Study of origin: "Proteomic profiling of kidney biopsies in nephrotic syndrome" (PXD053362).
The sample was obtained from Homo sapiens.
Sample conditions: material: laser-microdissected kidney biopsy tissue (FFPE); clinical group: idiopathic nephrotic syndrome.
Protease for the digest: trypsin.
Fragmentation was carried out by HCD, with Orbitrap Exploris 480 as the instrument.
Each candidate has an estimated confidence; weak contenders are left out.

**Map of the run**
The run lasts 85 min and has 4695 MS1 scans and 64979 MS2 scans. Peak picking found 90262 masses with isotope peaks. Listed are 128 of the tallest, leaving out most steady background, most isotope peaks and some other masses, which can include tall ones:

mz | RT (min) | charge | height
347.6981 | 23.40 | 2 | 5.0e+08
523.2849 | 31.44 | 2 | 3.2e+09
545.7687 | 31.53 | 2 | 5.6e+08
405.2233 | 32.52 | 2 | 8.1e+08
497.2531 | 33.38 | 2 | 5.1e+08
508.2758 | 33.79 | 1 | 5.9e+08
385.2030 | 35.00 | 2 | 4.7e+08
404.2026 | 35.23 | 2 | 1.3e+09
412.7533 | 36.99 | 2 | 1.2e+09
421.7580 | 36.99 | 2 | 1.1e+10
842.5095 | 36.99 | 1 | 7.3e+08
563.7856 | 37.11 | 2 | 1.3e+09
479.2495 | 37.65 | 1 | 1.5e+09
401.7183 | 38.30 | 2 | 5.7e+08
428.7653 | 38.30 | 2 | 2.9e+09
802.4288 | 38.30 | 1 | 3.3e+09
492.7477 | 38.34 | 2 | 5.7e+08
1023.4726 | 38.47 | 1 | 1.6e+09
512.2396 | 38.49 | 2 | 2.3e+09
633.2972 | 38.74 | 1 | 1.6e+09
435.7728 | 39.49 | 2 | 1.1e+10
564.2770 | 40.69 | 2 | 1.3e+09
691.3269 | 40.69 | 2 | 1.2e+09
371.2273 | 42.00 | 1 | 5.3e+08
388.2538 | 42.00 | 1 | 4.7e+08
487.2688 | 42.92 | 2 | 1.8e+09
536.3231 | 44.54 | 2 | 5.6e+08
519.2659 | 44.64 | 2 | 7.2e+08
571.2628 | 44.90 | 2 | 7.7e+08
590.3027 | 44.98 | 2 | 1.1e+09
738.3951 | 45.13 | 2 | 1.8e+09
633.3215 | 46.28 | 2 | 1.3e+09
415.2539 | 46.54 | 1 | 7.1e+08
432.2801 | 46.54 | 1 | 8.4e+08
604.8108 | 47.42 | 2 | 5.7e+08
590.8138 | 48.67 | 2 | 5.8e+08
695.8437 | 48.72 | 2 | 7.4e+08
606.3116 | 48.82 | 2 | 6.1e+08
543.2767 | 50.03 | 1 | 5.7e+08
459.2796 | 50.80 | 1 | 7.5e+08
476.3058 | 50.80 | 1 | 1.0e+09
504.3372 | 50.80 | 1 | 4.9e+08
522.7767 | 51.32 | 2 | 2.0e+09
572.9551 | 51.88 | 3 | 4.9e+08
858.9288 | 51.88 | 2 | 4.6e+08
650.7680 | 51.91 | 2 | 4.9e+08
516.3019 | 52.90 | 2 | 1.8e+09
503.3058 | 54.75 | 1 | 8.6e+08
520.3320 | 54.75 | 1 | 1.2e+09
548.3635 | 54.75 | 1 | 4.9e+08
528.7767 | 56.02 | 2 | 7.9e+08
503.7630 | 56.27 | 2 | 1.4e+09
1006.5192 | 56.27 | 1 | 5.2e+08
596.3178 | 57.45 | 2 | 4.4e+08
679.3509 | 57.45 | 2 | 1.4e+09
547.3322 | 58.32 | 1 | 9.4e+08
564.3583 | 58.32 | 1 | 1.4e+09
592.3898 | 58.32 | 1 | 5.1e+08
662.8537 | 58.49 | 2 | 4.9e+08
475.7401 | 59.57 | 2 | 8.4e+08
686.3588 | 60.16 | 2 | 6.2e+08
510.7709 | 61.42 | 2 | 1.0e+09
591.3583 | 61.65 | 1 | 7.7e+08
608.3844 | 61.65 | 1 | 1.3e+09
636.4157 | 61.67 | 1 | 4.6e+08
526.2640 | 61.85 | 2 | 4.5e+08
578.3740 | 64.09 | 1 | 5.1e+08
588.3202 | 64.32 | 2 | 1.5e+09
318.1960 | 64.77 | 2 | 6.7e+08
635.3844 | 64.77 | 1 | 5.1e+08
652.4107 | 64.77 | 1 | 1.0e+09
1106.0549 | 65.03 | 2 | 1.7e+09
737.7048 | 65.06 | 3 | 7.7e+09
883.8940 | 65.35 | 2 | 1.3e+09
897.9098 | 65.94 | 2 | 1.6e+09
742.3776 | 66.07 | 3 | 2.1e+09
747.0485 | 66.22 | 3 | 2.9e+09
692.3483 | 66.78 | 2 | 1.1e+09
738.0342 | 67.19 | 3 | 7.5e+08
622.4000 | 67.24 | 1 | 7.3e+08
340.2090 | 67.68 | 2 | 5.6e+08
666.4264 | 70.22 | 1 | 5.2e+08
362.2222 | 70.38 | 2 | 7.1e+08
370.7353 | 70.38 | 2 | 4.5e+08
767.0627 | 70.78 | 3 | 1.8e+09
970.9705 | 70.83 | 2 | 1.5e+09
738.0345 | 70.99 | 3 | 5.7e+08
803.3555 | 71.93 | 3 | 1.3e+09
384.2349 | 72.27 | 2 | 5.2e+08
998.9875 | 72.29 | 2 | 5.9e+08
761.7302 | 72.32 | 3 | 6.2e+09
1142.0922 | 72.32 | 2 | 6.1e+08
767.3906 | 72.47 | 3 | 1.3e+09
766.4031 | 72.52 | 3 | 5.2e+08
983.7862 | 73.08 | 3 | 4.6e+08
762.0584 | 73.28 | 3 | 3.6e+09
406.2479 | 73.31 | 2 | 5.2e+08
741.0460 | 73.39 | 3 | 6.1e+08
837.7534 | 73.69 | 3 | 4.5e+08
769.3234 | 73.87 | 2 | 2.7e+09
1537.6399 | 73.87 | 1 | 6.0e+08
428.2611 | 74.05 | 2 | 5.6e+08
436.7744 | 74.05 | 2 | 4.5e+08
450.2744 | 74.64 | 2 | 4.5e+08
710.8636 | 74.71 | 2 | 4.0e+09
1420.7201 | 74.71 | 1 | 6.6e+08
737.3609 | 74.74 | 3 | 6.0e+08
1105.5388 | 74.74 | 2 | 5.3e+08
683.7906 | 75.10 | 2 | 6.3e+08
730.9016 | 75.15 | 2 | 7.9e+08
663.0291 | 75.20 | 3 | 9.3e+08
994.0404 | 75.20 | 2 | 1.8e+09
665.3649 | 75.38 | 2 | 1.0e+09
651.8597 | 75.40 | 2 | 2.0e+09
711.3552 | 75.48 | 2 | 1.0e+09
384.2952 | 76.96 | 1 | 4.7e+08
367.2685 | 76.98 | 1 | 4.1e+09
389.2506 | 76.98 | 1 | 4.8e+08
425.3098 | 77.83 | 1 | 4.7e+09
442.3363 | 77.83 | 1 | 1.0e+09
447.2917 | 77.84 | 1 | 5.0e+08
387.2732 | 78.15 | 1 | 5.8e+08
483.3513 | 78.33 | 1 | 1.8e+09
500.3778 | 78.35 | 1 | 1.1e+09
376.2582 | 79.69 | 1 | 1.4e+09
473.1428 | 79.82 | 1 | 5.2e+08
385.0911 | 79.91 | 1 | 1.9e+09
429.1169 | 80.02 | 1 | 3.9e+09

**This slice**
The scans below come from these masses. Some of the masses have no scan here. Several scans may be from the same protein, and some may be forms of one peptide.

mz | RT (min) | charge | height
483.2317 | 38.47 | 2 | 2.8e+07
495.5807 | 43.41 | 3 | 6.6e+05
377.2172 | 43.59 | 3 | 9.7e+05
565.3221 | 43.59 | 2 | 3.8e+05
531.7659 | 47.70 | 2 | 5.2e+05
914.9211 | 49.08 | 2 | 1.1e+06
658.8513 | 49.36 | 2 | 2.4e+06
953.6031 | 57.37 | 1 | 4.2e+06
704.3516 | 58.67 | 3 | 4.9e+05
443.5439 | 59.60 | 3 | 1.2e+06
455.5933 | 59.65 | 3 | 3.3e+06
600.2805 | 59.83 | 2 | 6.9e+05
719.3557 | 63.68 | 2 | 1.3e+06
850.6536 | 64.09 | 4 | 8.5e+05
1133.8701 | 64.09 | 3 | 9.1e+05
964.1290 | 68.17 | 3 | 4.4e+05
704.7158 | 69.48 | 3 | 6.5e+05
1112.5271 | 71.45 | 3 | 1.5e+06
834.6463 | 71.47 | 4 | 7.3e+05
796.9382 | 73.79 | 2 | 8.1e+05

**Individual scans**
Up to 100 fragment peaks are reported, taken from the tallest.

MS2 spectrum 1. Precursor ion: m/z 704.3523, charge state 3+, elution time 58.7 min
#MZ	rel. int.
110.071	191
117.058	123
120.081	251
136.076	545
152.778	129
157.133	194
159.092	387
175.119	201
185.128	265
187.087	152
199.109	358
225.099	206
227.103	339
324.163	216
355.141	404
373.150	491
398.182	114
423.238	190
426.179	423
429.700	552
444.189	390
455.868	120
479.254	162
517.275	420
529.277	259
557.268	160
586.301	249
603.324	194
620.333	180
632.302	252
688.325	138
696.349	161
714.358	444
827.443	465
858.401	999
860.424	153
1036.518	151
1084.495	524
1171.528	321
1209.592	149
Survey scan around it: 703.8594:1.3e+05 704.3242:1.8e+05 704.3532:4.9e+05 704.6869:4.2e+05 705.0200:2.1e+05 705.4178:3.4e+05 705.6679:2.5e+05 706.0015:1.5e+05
What it could be:
  SHVVYQLLSPEPEDGVEGR [99%]
From: Cadherin-16 (CDH16, O75309)
Fragment assignments: 858.401: y8 | 429.700: y8++ | 136.076: imm Y | 1084.495: y10 | 827.443: b7 | 714.358: b6 | 517.275: y5 | 199.109: int(PE-CO) | 227.103: int(PE) | 1171.528: y11 | 632.302: y6 | 586.301: b5 | 225.099: b2 | 175.119: y1 | 110.071: imm H | 423.238: b4 | 696.349: b6-H2O

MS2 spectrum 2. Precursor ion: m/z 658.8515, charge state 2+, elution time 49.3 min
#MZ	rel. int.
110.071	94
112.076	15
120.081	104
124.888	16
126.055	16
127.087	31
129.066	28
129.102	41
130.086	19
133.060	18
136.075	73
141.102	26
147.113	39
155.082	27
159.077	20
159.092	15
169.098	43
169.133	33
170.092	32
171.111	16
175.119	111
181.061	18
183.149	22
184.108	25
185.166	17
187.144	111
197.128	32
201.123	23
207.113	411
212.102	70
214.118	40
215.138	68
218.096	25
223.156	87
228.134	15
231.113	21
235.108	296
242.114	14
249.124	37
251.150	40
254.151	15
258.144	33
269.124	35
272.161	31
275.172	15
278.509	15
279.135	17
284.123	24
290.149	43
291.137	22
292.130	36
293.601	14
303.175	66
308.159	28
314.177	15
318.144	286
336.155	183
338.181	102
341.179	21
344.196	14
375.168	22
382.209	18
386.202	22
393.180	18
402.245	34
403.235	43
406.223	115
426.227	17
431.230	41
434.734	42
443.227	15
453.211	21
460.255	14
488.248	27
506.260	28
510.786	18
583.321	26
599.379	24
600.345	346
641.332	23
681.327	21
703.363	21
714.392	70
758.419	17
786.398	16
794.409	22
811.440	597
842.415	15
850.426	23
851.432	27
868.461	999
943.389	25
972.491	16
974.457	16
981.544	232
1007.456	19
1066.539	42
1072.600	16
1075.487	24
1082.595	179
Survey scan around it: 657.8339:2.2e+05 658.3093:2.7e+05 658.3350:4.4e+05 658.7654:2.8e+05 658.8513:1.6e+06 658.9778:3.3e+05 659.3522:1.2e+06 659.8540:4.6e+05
What it could be:
  SFTLGPNPTVQR [99%]
From: Cadherin-16 (CDH16, O75309)
Fragment assignments: 868.461: y8 | 811.440: y7 | 207.113: a2 | 600.345: y5 | 235.108: b2 | 318.144: b3-H2O | 981.544: y9 | 336.155: b3 | 1082.595: y10 | 406.223: y7++ | 175.119: y1 | 187.144: int(TL-CO) | 120.081: imm F | 212.102: int(PN) | 714.392: y6 | 215.138: int(TL) | 303.175: y2 | 434.734: y8++ | 431.230: b4-H2O | 249.124: int(FT) | 269.124: int(GPN) | 402.245: y3 | 197.128: int(TL-H2O) | 127.087: int(GP-CO) | 272.161: int(TLG) | 506.260: b5 | 308.159: a3 | 851.432: y8-NH3 | 155.082: int(GP) | 488.248: b5-H2O | 583.321: y5-NH3 | 184.108: int(PN-CO) | 201.123: int(TV) | 794.409: y7-NH3 | 231.113: int(FT-H2O) | 382.209: int(LGPN) | 171.111: int(LG) | 254.151: int(TLG-H2O) | 228.134: int(VQ)

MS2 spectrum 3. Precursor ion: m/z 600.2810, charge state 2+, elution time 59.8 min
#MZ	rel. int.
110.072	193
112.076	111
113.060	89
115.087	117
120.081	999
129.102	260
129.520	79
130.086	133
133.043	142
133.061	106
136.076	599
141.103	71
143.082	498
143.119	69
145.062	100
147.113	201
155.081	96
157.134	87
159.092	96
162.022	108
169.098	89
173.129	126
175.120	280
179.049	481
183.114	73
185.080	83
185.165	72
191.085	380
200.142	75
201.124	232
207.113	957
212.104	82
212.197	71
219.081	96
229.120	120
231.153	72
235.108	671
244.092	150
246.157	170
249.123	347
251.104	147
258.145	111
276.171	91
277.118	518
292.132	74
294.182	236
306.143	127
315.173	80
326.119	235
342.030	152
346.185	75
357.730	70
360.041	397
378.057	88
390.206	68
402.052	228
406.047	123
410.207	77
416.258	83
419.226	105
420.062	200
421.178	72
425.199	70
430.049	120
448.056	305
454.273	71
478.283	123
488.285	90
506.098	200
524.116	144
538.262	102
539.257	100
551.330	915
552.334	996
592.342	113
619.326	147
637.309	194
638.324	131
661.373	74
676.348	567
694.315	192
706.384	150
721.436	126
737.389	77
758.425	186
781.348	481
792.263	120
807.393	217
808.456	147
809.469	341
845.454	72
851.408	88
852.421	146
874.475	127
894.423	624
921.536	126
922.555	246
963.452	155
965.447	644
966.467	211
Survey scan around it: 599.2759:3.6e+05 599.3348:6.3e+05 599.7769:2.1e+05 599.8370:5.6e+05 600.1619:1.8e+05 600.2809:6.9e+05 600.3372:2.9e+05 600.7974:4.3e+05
What it could be:
  SFASMGMLEAR [99%]
From: Dipeptidyl peptidase 1 (CTSC, P53634)
Fragment assignments: 120.081: imm F | 207.113: a2 | 235.108: b2 | 965.447: y9 | 894.423: y8 | 676.348: y6 | 175.120: y1 | 807.393: y7 | 246.157: y2 | 619.326: y5 | 306.143: b3 | 488.285: y4

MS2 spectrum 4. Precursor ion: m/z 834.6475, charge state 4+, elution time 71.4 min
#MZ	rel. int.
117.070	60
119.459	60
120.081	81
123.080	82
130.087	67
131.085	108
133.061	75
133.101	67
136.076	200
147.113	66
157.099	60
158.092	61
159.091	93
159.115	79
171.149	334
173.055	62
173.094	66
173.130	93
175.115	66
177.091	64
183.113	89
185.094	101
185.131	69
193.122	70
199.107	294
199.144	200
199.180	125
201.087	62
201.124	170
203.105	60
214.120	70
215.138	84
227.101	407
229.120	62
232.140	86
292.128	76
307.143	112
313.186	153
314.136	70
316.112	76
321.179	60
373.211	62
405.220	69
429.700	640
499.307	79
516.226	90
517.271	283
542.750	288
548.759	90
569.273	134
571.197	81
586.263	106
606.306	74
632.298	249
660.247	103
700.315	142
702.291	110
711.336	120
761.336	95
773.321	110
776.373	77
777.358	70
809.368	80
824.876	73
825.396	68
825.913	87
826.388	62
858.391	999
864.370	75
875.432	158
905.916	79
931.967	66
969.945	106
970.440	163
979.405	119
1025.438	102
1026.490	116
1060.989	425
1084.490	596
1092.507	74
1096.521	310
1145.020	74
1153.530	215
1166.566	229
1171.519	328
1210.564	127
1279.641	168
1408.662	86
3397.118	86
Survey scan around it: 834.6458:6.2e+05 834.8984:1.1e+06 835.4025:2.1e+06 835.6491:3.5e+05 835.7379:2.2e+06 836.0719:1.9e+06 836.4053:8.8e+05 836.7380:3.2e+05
Relative to scan 1, the neutral mass is about 1224.53 Da heavier. Recurring here: that scan's y1, y5, y6, y8, y8++, y10 and y11.
What it could be:
  LSAEDADAPGSPNSHVVYQLLSPEPEDGVEGR [90%]
From: Cadherin-16 (CDH16, O75309)
Fragment assignments: 858.391: y8 | 429.700: y8++ | 1084.490: y10 | 227.101: int(PE) | 1171.519: y11 | 199.107: int(PE-CO) | 542.750: y10++ | 517.271: y5 | 632.298: y6 | 1166.566: b23-NH3++ | 136.076: imm Y | 201.124: b2 | 970.440: b19++ isotope | 1026.490: b20++ | 702.291: b7 | 773.321: b8 | 969.945: b19++ | 586.263: y11++ | 185.094: int(SP) | 761.336: y7 | 173.130: a2 | 516.226: b5 | 183.113: b2-H2O | 232.140: y2 | 905.916: b18++ | 316.112: int(AED) | 292.128: int(YQ) | 314.136: int(SPE) | 175.115: y1 | 201.087: int(AE) | 229.120: int(VE) | 173.055: int(DG) | 158.092: y1-NH3
Likely interfering peptide: VVNAPIFHVNSDDPEAVMYVC(+57.02)K [z=3] - 147.113: y1 | 199.144: b2 | 307.143: y2 | 313.186: b3 | 569.273: y4 | 700.315: y5 | 1096.521: y9

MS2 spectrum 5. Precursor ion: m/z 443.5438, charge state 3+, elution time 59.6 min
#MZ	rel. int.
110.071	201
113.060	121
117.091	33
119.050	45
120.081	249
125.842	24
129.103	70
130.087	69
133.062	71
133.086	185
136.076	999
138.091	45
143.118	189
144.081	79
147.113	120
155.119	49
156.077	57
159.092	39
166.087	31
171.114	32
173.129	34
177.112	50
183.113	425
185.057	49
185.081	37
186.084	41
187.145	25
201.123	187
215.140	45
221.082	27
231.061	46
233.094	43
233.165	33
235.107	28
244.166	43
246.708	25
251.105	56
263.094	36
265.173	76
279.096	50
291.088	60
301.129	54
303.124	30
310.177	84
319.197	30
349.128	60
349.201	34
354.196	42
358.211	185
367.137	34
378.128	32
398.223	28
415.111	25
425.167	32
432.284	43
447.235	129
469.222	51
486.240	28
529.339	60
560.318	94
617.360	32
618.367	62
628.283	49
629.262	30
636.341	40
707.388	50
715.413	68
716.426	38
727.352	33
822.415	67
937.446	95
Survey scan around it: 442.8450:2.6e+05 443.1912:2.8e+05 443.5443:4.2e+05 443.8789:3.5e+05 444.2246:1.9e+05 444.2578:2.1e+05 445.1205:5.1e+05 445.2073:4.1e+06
What it could be:
  EVYDDFLHYK [99%]
From: Dipeptidyl peptidase 1 (CTSC, P53634)
Fragment assignments: 136.076: imm Y | 120.081: imm F | 110.071: imm H | 201.123: a2 | 447.235: y3 | 147.113: y1 | 937.446: y7 | 560.318: y4 | 310.177: y2 | 129.103: y1-H2O | 130.087: y1-NH3 | 822.415: y6 | 251.105: int(YD-CO) | 301.129: int(HY) | 469.222: y7++ | 279.096: int(YD) | 707.388: y5 | 231.061: int(DD) | 354.196: y5++ | 378.128: int(DDF)

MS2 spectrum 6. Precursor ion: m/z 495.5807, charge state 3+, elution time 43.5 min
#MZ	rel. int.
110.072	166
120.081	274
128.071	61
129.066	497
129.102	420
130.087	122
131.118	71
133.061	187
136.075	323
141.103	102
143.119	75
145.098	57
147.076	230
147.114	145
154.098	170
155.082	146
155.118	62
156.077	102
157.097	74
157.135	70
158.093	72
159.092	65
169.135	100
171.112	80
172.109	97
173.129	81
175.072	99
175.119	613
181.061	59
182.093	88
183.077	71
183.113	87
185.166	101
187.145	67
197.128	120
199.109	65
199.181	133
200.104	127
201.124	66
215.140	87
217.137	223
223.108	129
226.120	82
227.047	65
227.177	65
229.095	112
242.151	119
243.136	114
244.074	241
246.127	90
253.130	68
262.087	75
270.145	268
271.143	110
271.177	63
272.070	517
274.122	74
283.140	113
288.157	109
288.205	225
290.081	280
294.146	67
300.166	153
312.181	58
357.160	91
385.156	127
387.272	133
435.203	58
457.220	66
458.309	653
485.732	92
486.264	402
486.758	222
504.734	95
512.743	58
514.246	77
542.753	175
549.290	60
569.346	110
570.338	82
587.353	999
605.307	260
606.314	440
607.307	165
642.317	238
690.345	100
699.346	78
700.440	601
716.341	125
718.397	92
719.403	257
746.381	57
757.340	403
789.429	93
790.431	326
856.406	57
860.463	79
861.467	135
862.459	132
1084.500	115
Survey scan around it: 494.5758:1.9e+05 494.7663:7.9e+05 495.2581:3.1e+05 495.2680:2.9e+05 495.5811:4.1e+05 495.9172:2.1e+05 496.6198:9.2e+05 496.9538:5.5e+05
What it could be:
  SSLLGGGGVDGC(+57.02)IHR [99%]
From: ADP-ribose glycohydrolase MACROD1 (MACROD1, Q9BQ69)
Fragment assignments: 175.119: y1 | 757.340: y6 | 270.145: b3-H2O | 642.317: y5 | 147.076: a2 | 542.753: y11++ | 110.072: imm H | 1084.500: y11 | 288.157: b3 | 690.345: y14-H2O++ | 175.072: b2 | 485.732: y9++ | 699.346: y14++ | 514.246: y10++ | 158.093: y1-NH3 | 457.220: y8++ | 312.181: y2 | 856.406: y7

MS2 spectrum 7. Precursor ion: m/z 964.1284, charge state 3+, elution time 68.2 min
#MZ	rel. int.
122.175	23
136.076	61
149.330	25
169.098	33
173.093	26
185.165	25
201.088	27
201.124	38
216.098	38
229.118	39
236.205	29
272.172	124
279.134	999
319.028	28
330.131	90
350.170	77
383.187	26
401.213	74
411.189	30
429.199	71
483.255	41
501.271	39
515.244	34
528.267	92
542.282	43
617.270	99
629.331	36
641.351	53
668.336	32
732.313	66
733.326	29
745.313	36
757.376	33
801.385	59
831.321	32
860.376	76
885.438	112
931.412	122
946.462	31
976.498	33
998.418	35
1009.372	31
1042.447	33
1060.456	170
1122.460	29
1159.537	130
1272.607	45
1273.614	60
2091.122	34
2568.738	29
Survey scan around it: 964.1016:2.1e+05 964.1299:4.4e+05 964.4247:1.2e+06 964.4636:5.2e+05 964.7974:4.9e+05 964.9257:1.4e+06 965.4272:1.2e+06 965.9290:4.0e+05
What it could be:
  TAQSLQGAQPGDTYTVLVEAQDTDEPR [99%]
From: Cadherin-16 (CDH16, O75309)
Fragment assignments: 1060.456: y9 | 1159.537: y10 | 272.172: y2 | 931.412: y8 | 885.438: b9 | 860.376: y7 | 401.213: y3 | 732.313: y6 | 136.076: imm Y | 1273.614: y11 isotope | 1272.607: y11 | 483.255: b5-H2O | 501.271: b5 | 629.331: b6 | 1042.447: y9-H2O | 757.376: b8 | 668.336: b7-H2O | 173.093: b2

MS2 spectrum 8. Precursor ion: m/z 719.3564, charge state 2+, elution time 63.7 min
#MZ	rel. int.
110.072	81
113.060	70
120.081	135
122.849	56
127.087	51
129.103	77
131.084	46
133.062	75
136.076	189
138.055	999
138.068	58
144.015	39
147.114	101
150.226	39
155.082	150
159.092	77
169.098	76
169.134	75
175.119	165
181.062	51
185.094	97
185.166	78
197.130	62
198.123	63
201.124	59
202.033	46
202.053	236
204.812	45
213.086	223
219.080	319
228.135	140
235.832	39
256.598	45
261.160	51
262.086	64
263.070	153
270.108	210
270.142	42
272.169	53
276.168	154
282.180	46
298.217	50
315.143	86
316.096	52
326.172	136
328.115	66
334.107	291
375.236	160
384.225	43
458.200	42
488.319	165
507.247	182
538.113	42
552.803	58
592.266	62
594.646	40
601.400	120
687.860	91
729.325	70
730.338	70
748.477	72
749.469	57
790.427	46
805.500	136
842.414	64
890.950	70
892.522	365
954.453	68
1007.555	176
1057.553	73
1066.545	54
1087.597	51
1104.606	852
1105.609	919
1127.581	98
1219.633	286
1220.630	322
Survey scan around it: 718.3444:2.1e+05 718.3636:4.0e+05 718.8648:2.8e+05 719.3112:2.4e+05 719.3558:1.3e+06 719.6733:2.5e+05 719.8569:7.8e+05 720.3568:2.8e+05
What it could be:
  AM(+15.99)DPDSGFLLVTR [99%]
From: Cadherin-16 (CDH16, O75309)
Fragment assignments: 1105.609: y10 isotope | 1104.606: y10 | 892.522: y8 | 1220.630: y11 isotope | 219.080: b2 | 334.107: b3 | 1219.633: y11 | 270.108: b3-CH4SO | 1007.555: y9 | 488.319: y4 | 175.119: y1 | 375.236: y3 | 276.168: y2 | 155.082: b2-CH4SO | 805.500: y7 | 120.081: imm F | 601.400: y5 | 748.477: y6 | 328.115: int(DPD) | 552.803: y10++ | 316.096: b3-H2O

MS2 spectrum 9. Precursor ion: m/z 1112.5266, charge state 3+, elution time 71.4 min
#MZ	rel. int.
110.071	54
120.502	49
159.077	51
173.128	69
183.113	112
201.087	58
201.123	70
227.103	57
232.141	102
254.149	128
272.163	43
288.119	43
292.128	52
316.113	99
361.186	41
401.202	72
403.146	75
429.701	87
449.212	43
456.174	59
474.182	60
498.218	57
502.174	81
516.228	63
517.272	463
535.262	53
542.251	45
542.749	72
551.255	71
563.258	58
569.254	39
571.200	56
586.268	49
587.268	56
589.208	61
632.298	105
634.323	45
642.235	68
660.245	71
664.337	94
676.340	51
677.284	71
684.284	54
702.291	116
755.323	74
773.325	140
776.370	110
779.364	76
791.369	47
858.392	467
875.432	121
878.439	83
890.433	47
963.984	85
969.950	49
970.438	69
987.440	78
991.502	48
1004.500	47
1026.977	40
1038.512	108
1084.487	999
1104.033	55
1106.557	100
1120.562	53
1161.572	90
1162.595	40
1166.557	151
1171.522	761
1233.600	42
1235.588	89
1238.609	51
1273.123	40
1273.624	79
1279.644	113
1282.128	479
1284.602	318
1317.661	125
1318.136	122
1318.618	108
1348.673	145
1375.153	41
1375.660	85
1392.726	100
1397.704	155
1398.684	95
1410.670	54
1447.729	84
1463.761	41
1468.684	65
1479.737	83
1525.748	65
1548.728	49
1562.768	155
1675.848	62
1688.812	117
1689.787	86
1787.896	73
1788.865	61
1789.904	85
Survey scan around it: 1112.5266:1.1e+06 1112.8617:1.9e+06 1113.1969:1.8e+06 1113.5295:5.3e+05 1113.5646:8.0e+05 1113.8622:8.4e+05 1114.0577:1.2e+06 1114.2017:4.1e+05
The same neutral mass as scan 4, at another charge and at about the same time. The peaks in common include that scan's y5, y6, y8, y8++, y10, y10++, y11 and y11++.
What it could be:
  LSAEDADAPGSPNSHVVYQLLSPEPEDGVEGR [99%]
From: Cadherin-16 (CDH16, O75309)
Fragment assignments: 1084.487: y10 | 1171.522: y11 | 1282.128: y24++ | 858.392: y8 | 517.272: y5 | 1284.602: y12 | 1397.704: y13 | 1166.557: b23-NH3++ | 773.325: b8 | 254.149: b3-H2O | 1317.661: y25++ | 1688.812: y15 | 702.291: b7 | 183.113: b2-H2O | 632.298: y6 | 232.141: y2 | 316.113: int(AED) | 1161.572: y21++ | 429.701: y8++ | 1375.660: y26++ isotope | 1273.624: y24-NH3++ | 987.440: y9 | 403.146: int(SAED) | 755.323: b8-H2O | 1787.896: y16 | 401.202: b4 | 542.749: y10++ | 201.123: b2 | 173.128: a2 | 1525.748: y14 | 516.228: b5 | 201.087: int(AE) | 227.103: int(PE) | 498.218: b5-H2O | 587.268: b6 | 1104.033: y20-H2O++ | 110.071: imm H | 1410.670: y27++ | 684.284: b7-H2O | 535.262: int(PNSHV) | 292.128: int(YQ) | 159.077: int(SA) | 969.950: b19++ | 586.268: y11++ | 288.119: int(SAE) | 272.163: b3 | 1233.600: y23++ | 361.186: y3 | 1375.153: y26++ | 1273.123: y24-H2O++ | 569.254: b6-H2O

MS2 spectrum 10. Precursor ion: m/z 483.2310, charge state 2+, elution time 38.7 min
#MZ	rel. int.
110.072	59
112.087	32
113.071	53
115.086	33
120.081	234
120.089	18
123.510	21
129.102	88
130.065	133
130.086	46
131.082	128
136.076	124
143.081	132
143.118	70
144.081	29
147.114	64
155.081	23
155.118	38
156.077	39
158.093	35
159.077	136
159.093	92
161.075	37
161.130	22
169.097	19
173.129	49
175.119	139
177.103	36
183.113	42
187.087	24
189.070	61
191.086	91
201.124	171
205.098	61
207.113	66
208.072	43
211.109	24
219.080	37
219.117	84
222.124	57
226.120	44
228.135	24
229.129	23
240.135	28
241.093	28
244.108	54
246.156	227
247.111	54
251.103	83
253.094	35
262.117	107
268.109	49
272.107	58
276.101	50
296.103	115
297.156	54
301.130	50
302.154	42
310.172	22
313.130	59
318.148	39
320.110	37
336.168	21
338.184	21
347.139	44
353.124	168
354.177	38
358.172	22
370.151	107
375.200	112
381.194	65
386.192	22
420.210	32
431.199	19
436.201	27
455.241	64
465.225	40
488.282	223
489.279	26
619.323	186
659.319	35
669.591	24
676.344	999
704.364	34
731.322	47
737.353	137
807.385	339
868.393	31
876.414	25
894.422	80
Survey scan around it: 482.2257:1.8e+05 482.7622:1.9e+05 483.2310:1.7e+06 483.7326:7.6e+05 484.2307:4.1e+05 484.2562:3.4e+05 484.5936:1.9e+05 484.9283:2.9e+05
Compared with scan 3, the neutral mass is about 234.10 Da lighter. Shared peaks include that scan's y1, y2, y4, y5, y6, y7 and y8.
What it could be:
  ASMGMLEAR [99%]
From: Dipeptidyl peptidase 1 (CTSC, P53634)
Fragment assignments: 676.344: y6 | 807.385: y7 | 246.156: y2 | 488.282: y4 | 619.323: y5 | 175.119: y1 | 159.077: b2 | 131.082: a2 | 375.200: y3 | 191.086: int(SM-CO) | 894.422: y8 | 189.070: int(MG) | 272.107: b3-H2O | 276.101: int(SMG) | 347.139: b4 | 302.154: int(GML) | 161.075: int(MG-CO) | 320.110: int(MGM) | 219.080: int(SM) | 659.319: y6-NH3 | 158.093: y1-NH3 | 112.087: imm R-NH3 | 876.414: y8-H2O | 229.129: y2-NH3 | 358.172: y3-NH3 | 431.199: int(GMLE)

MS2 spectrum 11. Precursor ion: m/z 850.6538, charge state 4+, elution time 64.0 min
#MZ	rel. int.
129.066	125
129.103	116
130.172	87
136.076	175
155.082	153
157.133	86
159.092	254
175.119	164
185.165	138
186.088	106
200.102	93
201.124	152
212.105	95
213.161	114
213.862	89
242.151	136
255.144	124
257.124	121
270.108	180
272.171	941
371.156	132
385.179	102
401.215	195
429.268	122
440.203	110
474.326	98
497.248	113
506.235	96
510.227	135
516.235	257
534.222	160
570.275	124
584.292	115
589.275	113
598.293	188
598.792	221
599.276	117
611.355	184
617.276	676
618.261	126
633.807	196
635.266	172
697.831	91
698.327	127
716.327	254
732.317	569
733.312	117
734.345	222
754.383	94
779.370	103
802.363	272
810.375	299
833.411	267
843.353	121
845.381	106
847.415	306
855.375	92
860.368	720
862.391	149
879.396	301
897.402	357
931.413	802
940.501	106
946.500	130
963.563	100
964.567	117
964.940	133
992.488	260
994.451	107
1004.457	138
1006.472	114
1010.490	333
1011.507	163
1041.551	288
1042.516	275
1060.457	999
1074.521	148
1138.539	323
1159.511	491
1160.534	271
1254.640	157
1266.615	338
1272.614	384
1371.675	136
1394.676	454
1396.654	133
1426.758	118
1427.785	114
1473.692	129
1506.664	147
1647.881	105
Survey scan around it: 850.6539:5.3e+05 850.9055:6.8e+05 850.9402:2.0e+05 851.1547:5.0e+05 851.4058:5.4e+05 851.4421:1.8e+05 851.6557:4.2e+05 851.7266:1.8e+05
Compared with scan 7, this peptide measures about 509.22 Da heavier. Shared peaks include scan 7's y2, y3, y6, y7, y8, y9, y10 and y11. Moved by the same mass: that scan's b5 to 1010.490 (b10 here), b6 to 1138.539 (b11 here), b8 to 1266.615 (b13 here), b9 to 1394.676 (b14 here).
What it could be:
  SGEVHTAQSLQGAQPGDTYTVLVEAQDTDEPR [99%]
From: Cadherin-16 (CDH16, O75309)
Fragment assignments: 1060.457: y9 | 272.171: y2 | 931.413: y8 | 860.368: y7 | 732.317: y6 | 1159.511: y10 | 1394.676: b14 | 1272.614: y11 | 897.402: b9 | 1266.615: b13 | 1010.490: b10 | 1138.539: b11 | 879.396: b9-H2O | 810.375: b8 | 992.488: b10-H2O | 516.235: y4 | 598.792: b12++ isotope | 633.807: b13++ | 401.215: y3 | 598.293: b12++ | 270.108: int(PGD) | 136.076: imm Y | 635.266: int(PGDTYT) | 175.119: y1 | 534.222: int(PGDTY) | 155.082: int(PG) | 201.124: int(SL) | 185.165: int(VL-CO) | 242.151: int(LQ) | 1371.675: y12 | 510.227: b5 | 371.156: int(PGDT) | 1473.692: b15-H2O | 698.327: b14++ isotope | 129.066: int(GA) | 255.144: y2-NH3 | 843.353: y7-NH3 | 257.124: int(QGA) | 599.276: y5-H2O | 213.161: int(VL) | 1006.472: b20-NH3++ | 589.275: b12-H2O++ | 440.203: b9-H2O++ | 994.451: y18-H2O++ | 186.088: int(QG) | 200.102: int(AQ) | 697.831: b14++

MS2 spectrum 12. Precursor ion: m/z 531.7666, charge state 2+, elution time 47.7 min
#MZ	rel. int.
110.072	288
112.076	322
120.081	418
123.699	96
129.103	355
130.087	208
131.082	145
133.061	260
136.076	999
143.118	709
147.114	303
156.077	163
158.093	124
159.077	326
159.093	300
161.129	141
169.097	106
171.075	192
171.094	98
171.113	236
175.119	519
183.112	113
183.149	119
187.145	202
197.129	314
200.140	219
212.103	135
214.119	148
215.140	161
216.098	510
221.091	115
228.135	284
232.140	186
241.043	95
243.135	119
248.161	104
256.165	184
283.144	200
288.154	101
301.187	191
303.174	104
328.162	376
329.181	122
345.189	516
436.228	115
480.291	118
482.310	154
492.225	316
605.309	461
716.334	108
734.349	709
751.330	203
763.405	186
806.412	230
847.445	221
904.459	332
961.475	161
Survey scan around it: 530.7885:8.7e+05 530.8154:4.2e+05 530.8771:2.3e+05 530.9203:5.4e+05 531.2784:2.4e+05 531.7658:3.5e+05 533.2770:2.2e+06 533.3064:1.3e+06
What it could be:
  TGGLELMEGR [99%]
From: ATP-dependent 6-phosphofructokinase, muscle type (PFKM, P08237)
Fragment assignments: 734.349: y6 | 175.119: y1 | 216.098: b3 | 605.309: y5 | 904.459: y8 | 159.077: b2 | 492.225: y4 | 228.135: int(GGL) | 847.445: y7 | 301.187: a4 | 232.140: y2 | 961.475: y9 | 131.082: a2 | 158.093: y1-NH3 | 329.181: b4 | 716.334: y6-H2O

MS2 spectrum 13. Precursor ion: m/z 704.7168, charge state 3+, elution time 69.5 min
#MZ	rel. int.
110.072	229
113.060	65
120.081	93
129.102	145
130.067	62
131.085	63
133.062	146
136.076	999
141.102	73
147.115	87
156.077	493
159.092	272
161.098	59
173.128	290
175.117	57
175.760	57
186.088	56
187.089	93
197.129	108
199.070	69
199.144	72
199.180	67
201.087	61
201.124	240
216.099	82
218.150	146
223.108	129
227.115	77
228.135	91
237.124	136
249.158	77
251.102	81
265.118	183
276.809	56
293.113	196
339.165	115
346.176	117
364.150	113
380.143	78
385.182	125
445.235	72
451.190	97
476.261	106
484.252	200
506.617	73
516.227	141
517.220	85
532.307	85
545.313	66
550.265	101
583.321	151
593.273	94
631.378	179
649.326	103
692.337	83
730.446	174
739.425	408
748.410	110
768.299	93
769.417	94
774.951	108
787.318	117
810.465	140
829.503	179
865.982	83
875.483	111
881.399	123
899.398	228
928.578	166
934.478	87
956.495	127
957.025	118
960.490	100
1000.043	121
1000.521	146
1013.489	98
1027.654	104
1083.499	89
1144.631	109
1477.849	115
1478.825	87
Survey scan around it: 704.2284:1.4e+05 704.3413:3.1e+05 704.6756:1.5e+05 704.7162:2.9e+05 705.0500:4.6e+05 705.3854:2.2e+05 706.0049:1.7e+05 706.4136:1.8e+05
What it could be:
  LSYEAAPSHEVVVVVQSVAK [99%]
From: Cadherin-16 (CDH16, O75309)
Fragment assignments: 136.076: imm Y | 739.425: y14++ | 173.128: a2 | 201.124: b2 | 110.072: imm H | 631.378: y6 | 829.503: y8 | 730.446: y7 | 928.578: y9 | 218.150: y2 | 129.102: y1-H2O | 810.465: y16++ | 956.495: y18++ | 1000.043: y19++ | 346.176: b3-H2O | 1477.849: y14 | 364.150: int(YEA) | 774.951: y15++ | 1027.654: y10 | 550.265: int(PSHEV) | 147.115: y1 | 532.307: y5 | 865.982: y17-H2O++ | 380.143: int(SYE)

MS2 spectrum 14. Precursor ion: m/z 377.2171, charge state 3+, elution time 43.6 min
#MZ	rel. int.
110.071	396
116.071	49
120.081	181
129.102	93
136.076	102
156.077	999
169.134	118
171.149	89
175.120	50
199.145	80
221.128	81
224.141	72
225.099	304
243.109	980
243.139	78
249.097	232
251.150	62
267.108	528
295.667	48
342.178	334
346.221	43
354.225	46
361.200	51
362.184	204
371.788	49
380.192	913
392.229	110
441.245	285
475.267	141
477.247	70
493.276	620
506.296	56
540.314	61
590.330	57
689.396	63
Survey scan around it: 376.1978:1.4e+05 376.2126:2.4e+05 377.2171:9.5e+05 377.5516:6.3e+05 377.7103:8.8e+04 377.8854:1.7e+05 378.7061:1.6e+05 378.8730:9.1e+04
What it could be:
  EHIIPVVVSH [99%]
From: Cadherin-16 (CDH16, O75309)
Fragment assignments: 156.077: y1 | 243.109: y2 | 380.192: b3 | 493.276: b4 | 267.108: b2 | 110.071: imm H | 342.178: y3 | 225.099: y2-H2O | 441.245: y4 | 249.097: b2-H2O | 362.184: b3-H2O | 475.267: b4-H2O | 171.149: int(VV-CO) | 221.128: y4++ | 199.145: int(VV) | 689.396: b6 | 251.150: int(HI) | 540.314: y5 | 590.330: b5 | 295.667: b5++

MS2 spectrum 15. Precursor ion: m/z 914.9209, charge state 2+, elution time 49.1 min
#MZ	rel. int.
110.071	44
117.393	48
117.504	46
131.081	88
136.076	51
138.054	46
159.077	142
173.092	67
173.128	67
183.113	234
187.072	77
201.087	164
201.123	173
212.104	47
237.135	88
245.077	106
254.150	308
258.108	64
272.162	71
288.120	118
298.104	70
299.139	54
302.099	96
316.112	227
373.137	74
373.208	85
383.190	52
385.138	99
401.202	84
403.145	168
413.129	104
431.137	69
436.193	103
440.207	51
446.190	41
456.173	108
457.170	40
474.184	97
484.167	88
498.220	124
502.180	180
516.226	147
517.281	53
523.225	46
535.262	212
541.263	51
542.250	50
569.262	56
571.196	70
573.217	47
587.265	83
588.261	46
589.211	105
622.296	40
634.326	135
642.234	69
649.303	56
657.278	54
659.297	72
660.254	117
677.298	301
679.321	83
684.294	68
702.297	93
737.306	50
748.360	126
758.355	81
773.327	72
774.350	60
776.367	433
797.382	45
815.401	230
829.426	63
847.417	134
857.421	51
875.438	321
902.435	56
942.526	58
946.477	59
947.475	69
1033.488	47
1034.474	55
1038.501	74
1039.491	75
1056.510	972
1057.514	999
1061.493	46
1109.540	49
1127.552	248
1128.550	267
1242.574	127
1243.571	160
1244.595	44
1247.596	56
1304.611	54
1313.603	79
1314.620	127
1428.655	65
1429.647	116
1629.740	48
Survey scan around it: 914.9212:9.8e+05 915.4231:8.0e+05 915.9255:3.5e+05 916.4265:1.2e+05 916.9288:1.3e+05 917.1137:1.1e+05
Relative to scan 9, the neutral mass is about 1506.73 Da lighter. Recurring here: that scan's b2, b3, b4, b5, b6, b7 and b8.
What it could be:
  LSAEDADAPGSPNSHVVY [99%]
From: Cadherin-16 (CDH16, O75309)
Fragment assignments: 1057.514: y10 isotope | 1056.510: y10 | 254.150: b3-H2O | 1128.550: y11 isotope | 1127.552: y11 | 183.113: b2-H2O | 815.401: y7 | 316.112: int(AED) | 535.262: int(PNSHV) | 201.123: b2 | 403.145: int(SAED) | 1243.571: y12 isotope | 516.226: b5 | 634.326: int(PNSHVV) | 1242.574: y12 | 498.220: b5-H2O | 288.120: int(SAE) | 436.193: int(PNSH) | 302.099: int(DAD) | 702.297: b7 | 373.208: a4 | 401.202: b4 | 587.265: b6 | 1313.603: y13 | 1039.491: y10-NH3 | 1038.501: y10-H2O | 373.137: int(DADA) | 773.327: b8 | 272.162: b3 | 298.104: int(AED-H2O) | 684.294: b7-H2O | 173.128: a2 | 1428.655: y14 | 258.108: int(ADA) | 902.435: y8 | 569.262: b6-H2O | 517.281: y4 | 383.190: b4-H2O | 136.076: imm Y | 1109.540: y11-H2O | 1629.740: b17-H2O | 797.382: y7-H2O | 110.071: imm H

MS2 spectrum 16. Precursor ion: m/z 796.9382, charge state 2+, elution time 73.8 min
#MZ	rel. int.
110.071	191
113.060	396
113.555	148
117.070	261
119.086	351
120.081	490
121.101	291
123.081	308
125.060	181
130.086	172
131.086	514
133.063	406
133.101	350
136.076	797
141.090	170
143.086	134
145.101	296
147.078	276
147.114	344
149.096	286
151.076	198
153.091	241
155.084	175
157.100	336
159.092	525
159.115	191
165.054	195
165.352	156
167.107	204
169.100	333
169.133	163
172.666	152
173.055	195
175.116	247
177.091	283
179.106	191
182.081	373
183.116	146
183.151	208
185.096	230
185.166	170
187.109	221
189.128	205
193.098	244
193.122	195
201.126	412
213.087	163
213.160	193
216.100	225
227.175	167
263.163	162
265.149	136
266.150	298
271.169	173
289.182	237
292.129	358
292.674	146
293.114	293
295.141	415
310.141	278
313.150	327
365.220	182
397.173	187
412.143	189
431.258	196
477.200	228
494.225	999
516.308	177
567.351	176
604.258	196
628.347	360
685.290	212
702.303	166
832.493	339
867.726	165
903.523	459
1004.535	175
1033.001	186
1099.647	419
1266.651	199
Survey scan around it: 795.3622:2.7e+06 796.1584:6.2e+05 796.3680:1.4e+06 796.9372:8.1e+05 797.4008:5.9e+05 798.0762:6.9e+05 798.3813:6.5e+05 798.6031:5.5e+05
What it could be:
  APPAPALTLAPVPSQY [99%]
From: Cadherin-16 (CDH16, O75309)
Fragment assignments: 494.225: y4 | 136.076: imm Y | 903.523: b10 | 1099.647: b12 | 295.141: int(PSQ-H2O) | 182.081: y1 | 292.129: y2-H2O | 832.493: b9 | 169.100: b2 | 313.150: int(PSQ) | 266.150: b3 | 293.114: y2-NH3 | 310.141: y2 | 477.200: y4-NH3 | 397.173: y3 | 365.220: int(APVP) | 567.351: int(PALTLA)

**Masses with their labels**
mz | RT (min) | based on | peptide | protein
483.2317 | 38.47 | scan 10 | ASMGMLEAR | CTSC
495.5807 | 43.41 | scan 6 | SSLLGGGGVDGC(+57.02)IHR | MACROD1
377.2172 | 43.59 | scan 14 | EHIIPVVVSH | CDH16
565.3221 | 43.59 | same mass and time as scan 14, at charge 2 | EHIIPVVVSH | CDH16
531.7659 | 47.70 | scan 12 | TGGLELMEGR | PFKM
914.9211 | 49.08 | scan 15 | LSAEDADAPGSPNSHVVY | CDH16
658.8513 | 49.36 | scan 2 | SFTLGPNPTVQR | CDH16
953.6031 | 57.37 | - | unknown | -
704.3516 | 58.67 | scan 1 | SHVVYQLLSPEPEDGVEGR | CDH16
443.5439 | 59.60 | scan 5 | EVYDDFLHYK | CTSC
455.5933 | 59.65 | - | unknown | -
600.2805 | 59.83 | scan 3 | SFASMGMLEAR | CTSC
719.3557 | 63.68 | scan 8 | AM(+15.99)DPDSGFLLVTR | CDH16
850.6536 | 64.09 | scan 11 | SGEVHTAQSLQGAQPGDTYTVLVEAQDTDEPR | CDH16
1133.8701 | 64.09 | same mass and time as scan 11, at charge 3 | SGEVHTAQSLQGAQPGDTYTVLVEAQDTDEPR | CDH16
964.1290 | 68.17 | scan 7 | TAQSLQGAQPGDTYTVLVEAQDTDEPR | CDH16
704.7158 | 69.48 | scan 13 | LSYEAAPSHEVVVVVQSVAK | CDH16
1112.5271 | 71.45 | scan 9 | LSAEDADAPGSPNSHVVYQLLSPEPEDGVEGR | CDH16
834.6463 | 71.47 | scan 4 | LSAEDADAPGSPNSHVVYQLLSPEPEDGVEGR | CDH16
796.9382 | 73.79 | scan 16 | APPAPALTLAPVPSQY | CDH16

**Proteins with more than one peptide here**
- Scans 1, 2, 4, 7, 8, 9, 11, 13, 14, 15 and 16: 10 peptides of Cadherin-16 (CDH16, O75309). These scans cover residues 70-82, 358-389, 518-537, 614-645, 659-674, 703-714 and 739-748 of its 829 residues.
- Scans 3, 5 and 10: 3 peptides of Dipeptidyl peptidase 1 (CTSC, P53634). These scans cover residues 260-270 and 375-384 of its 463 residues.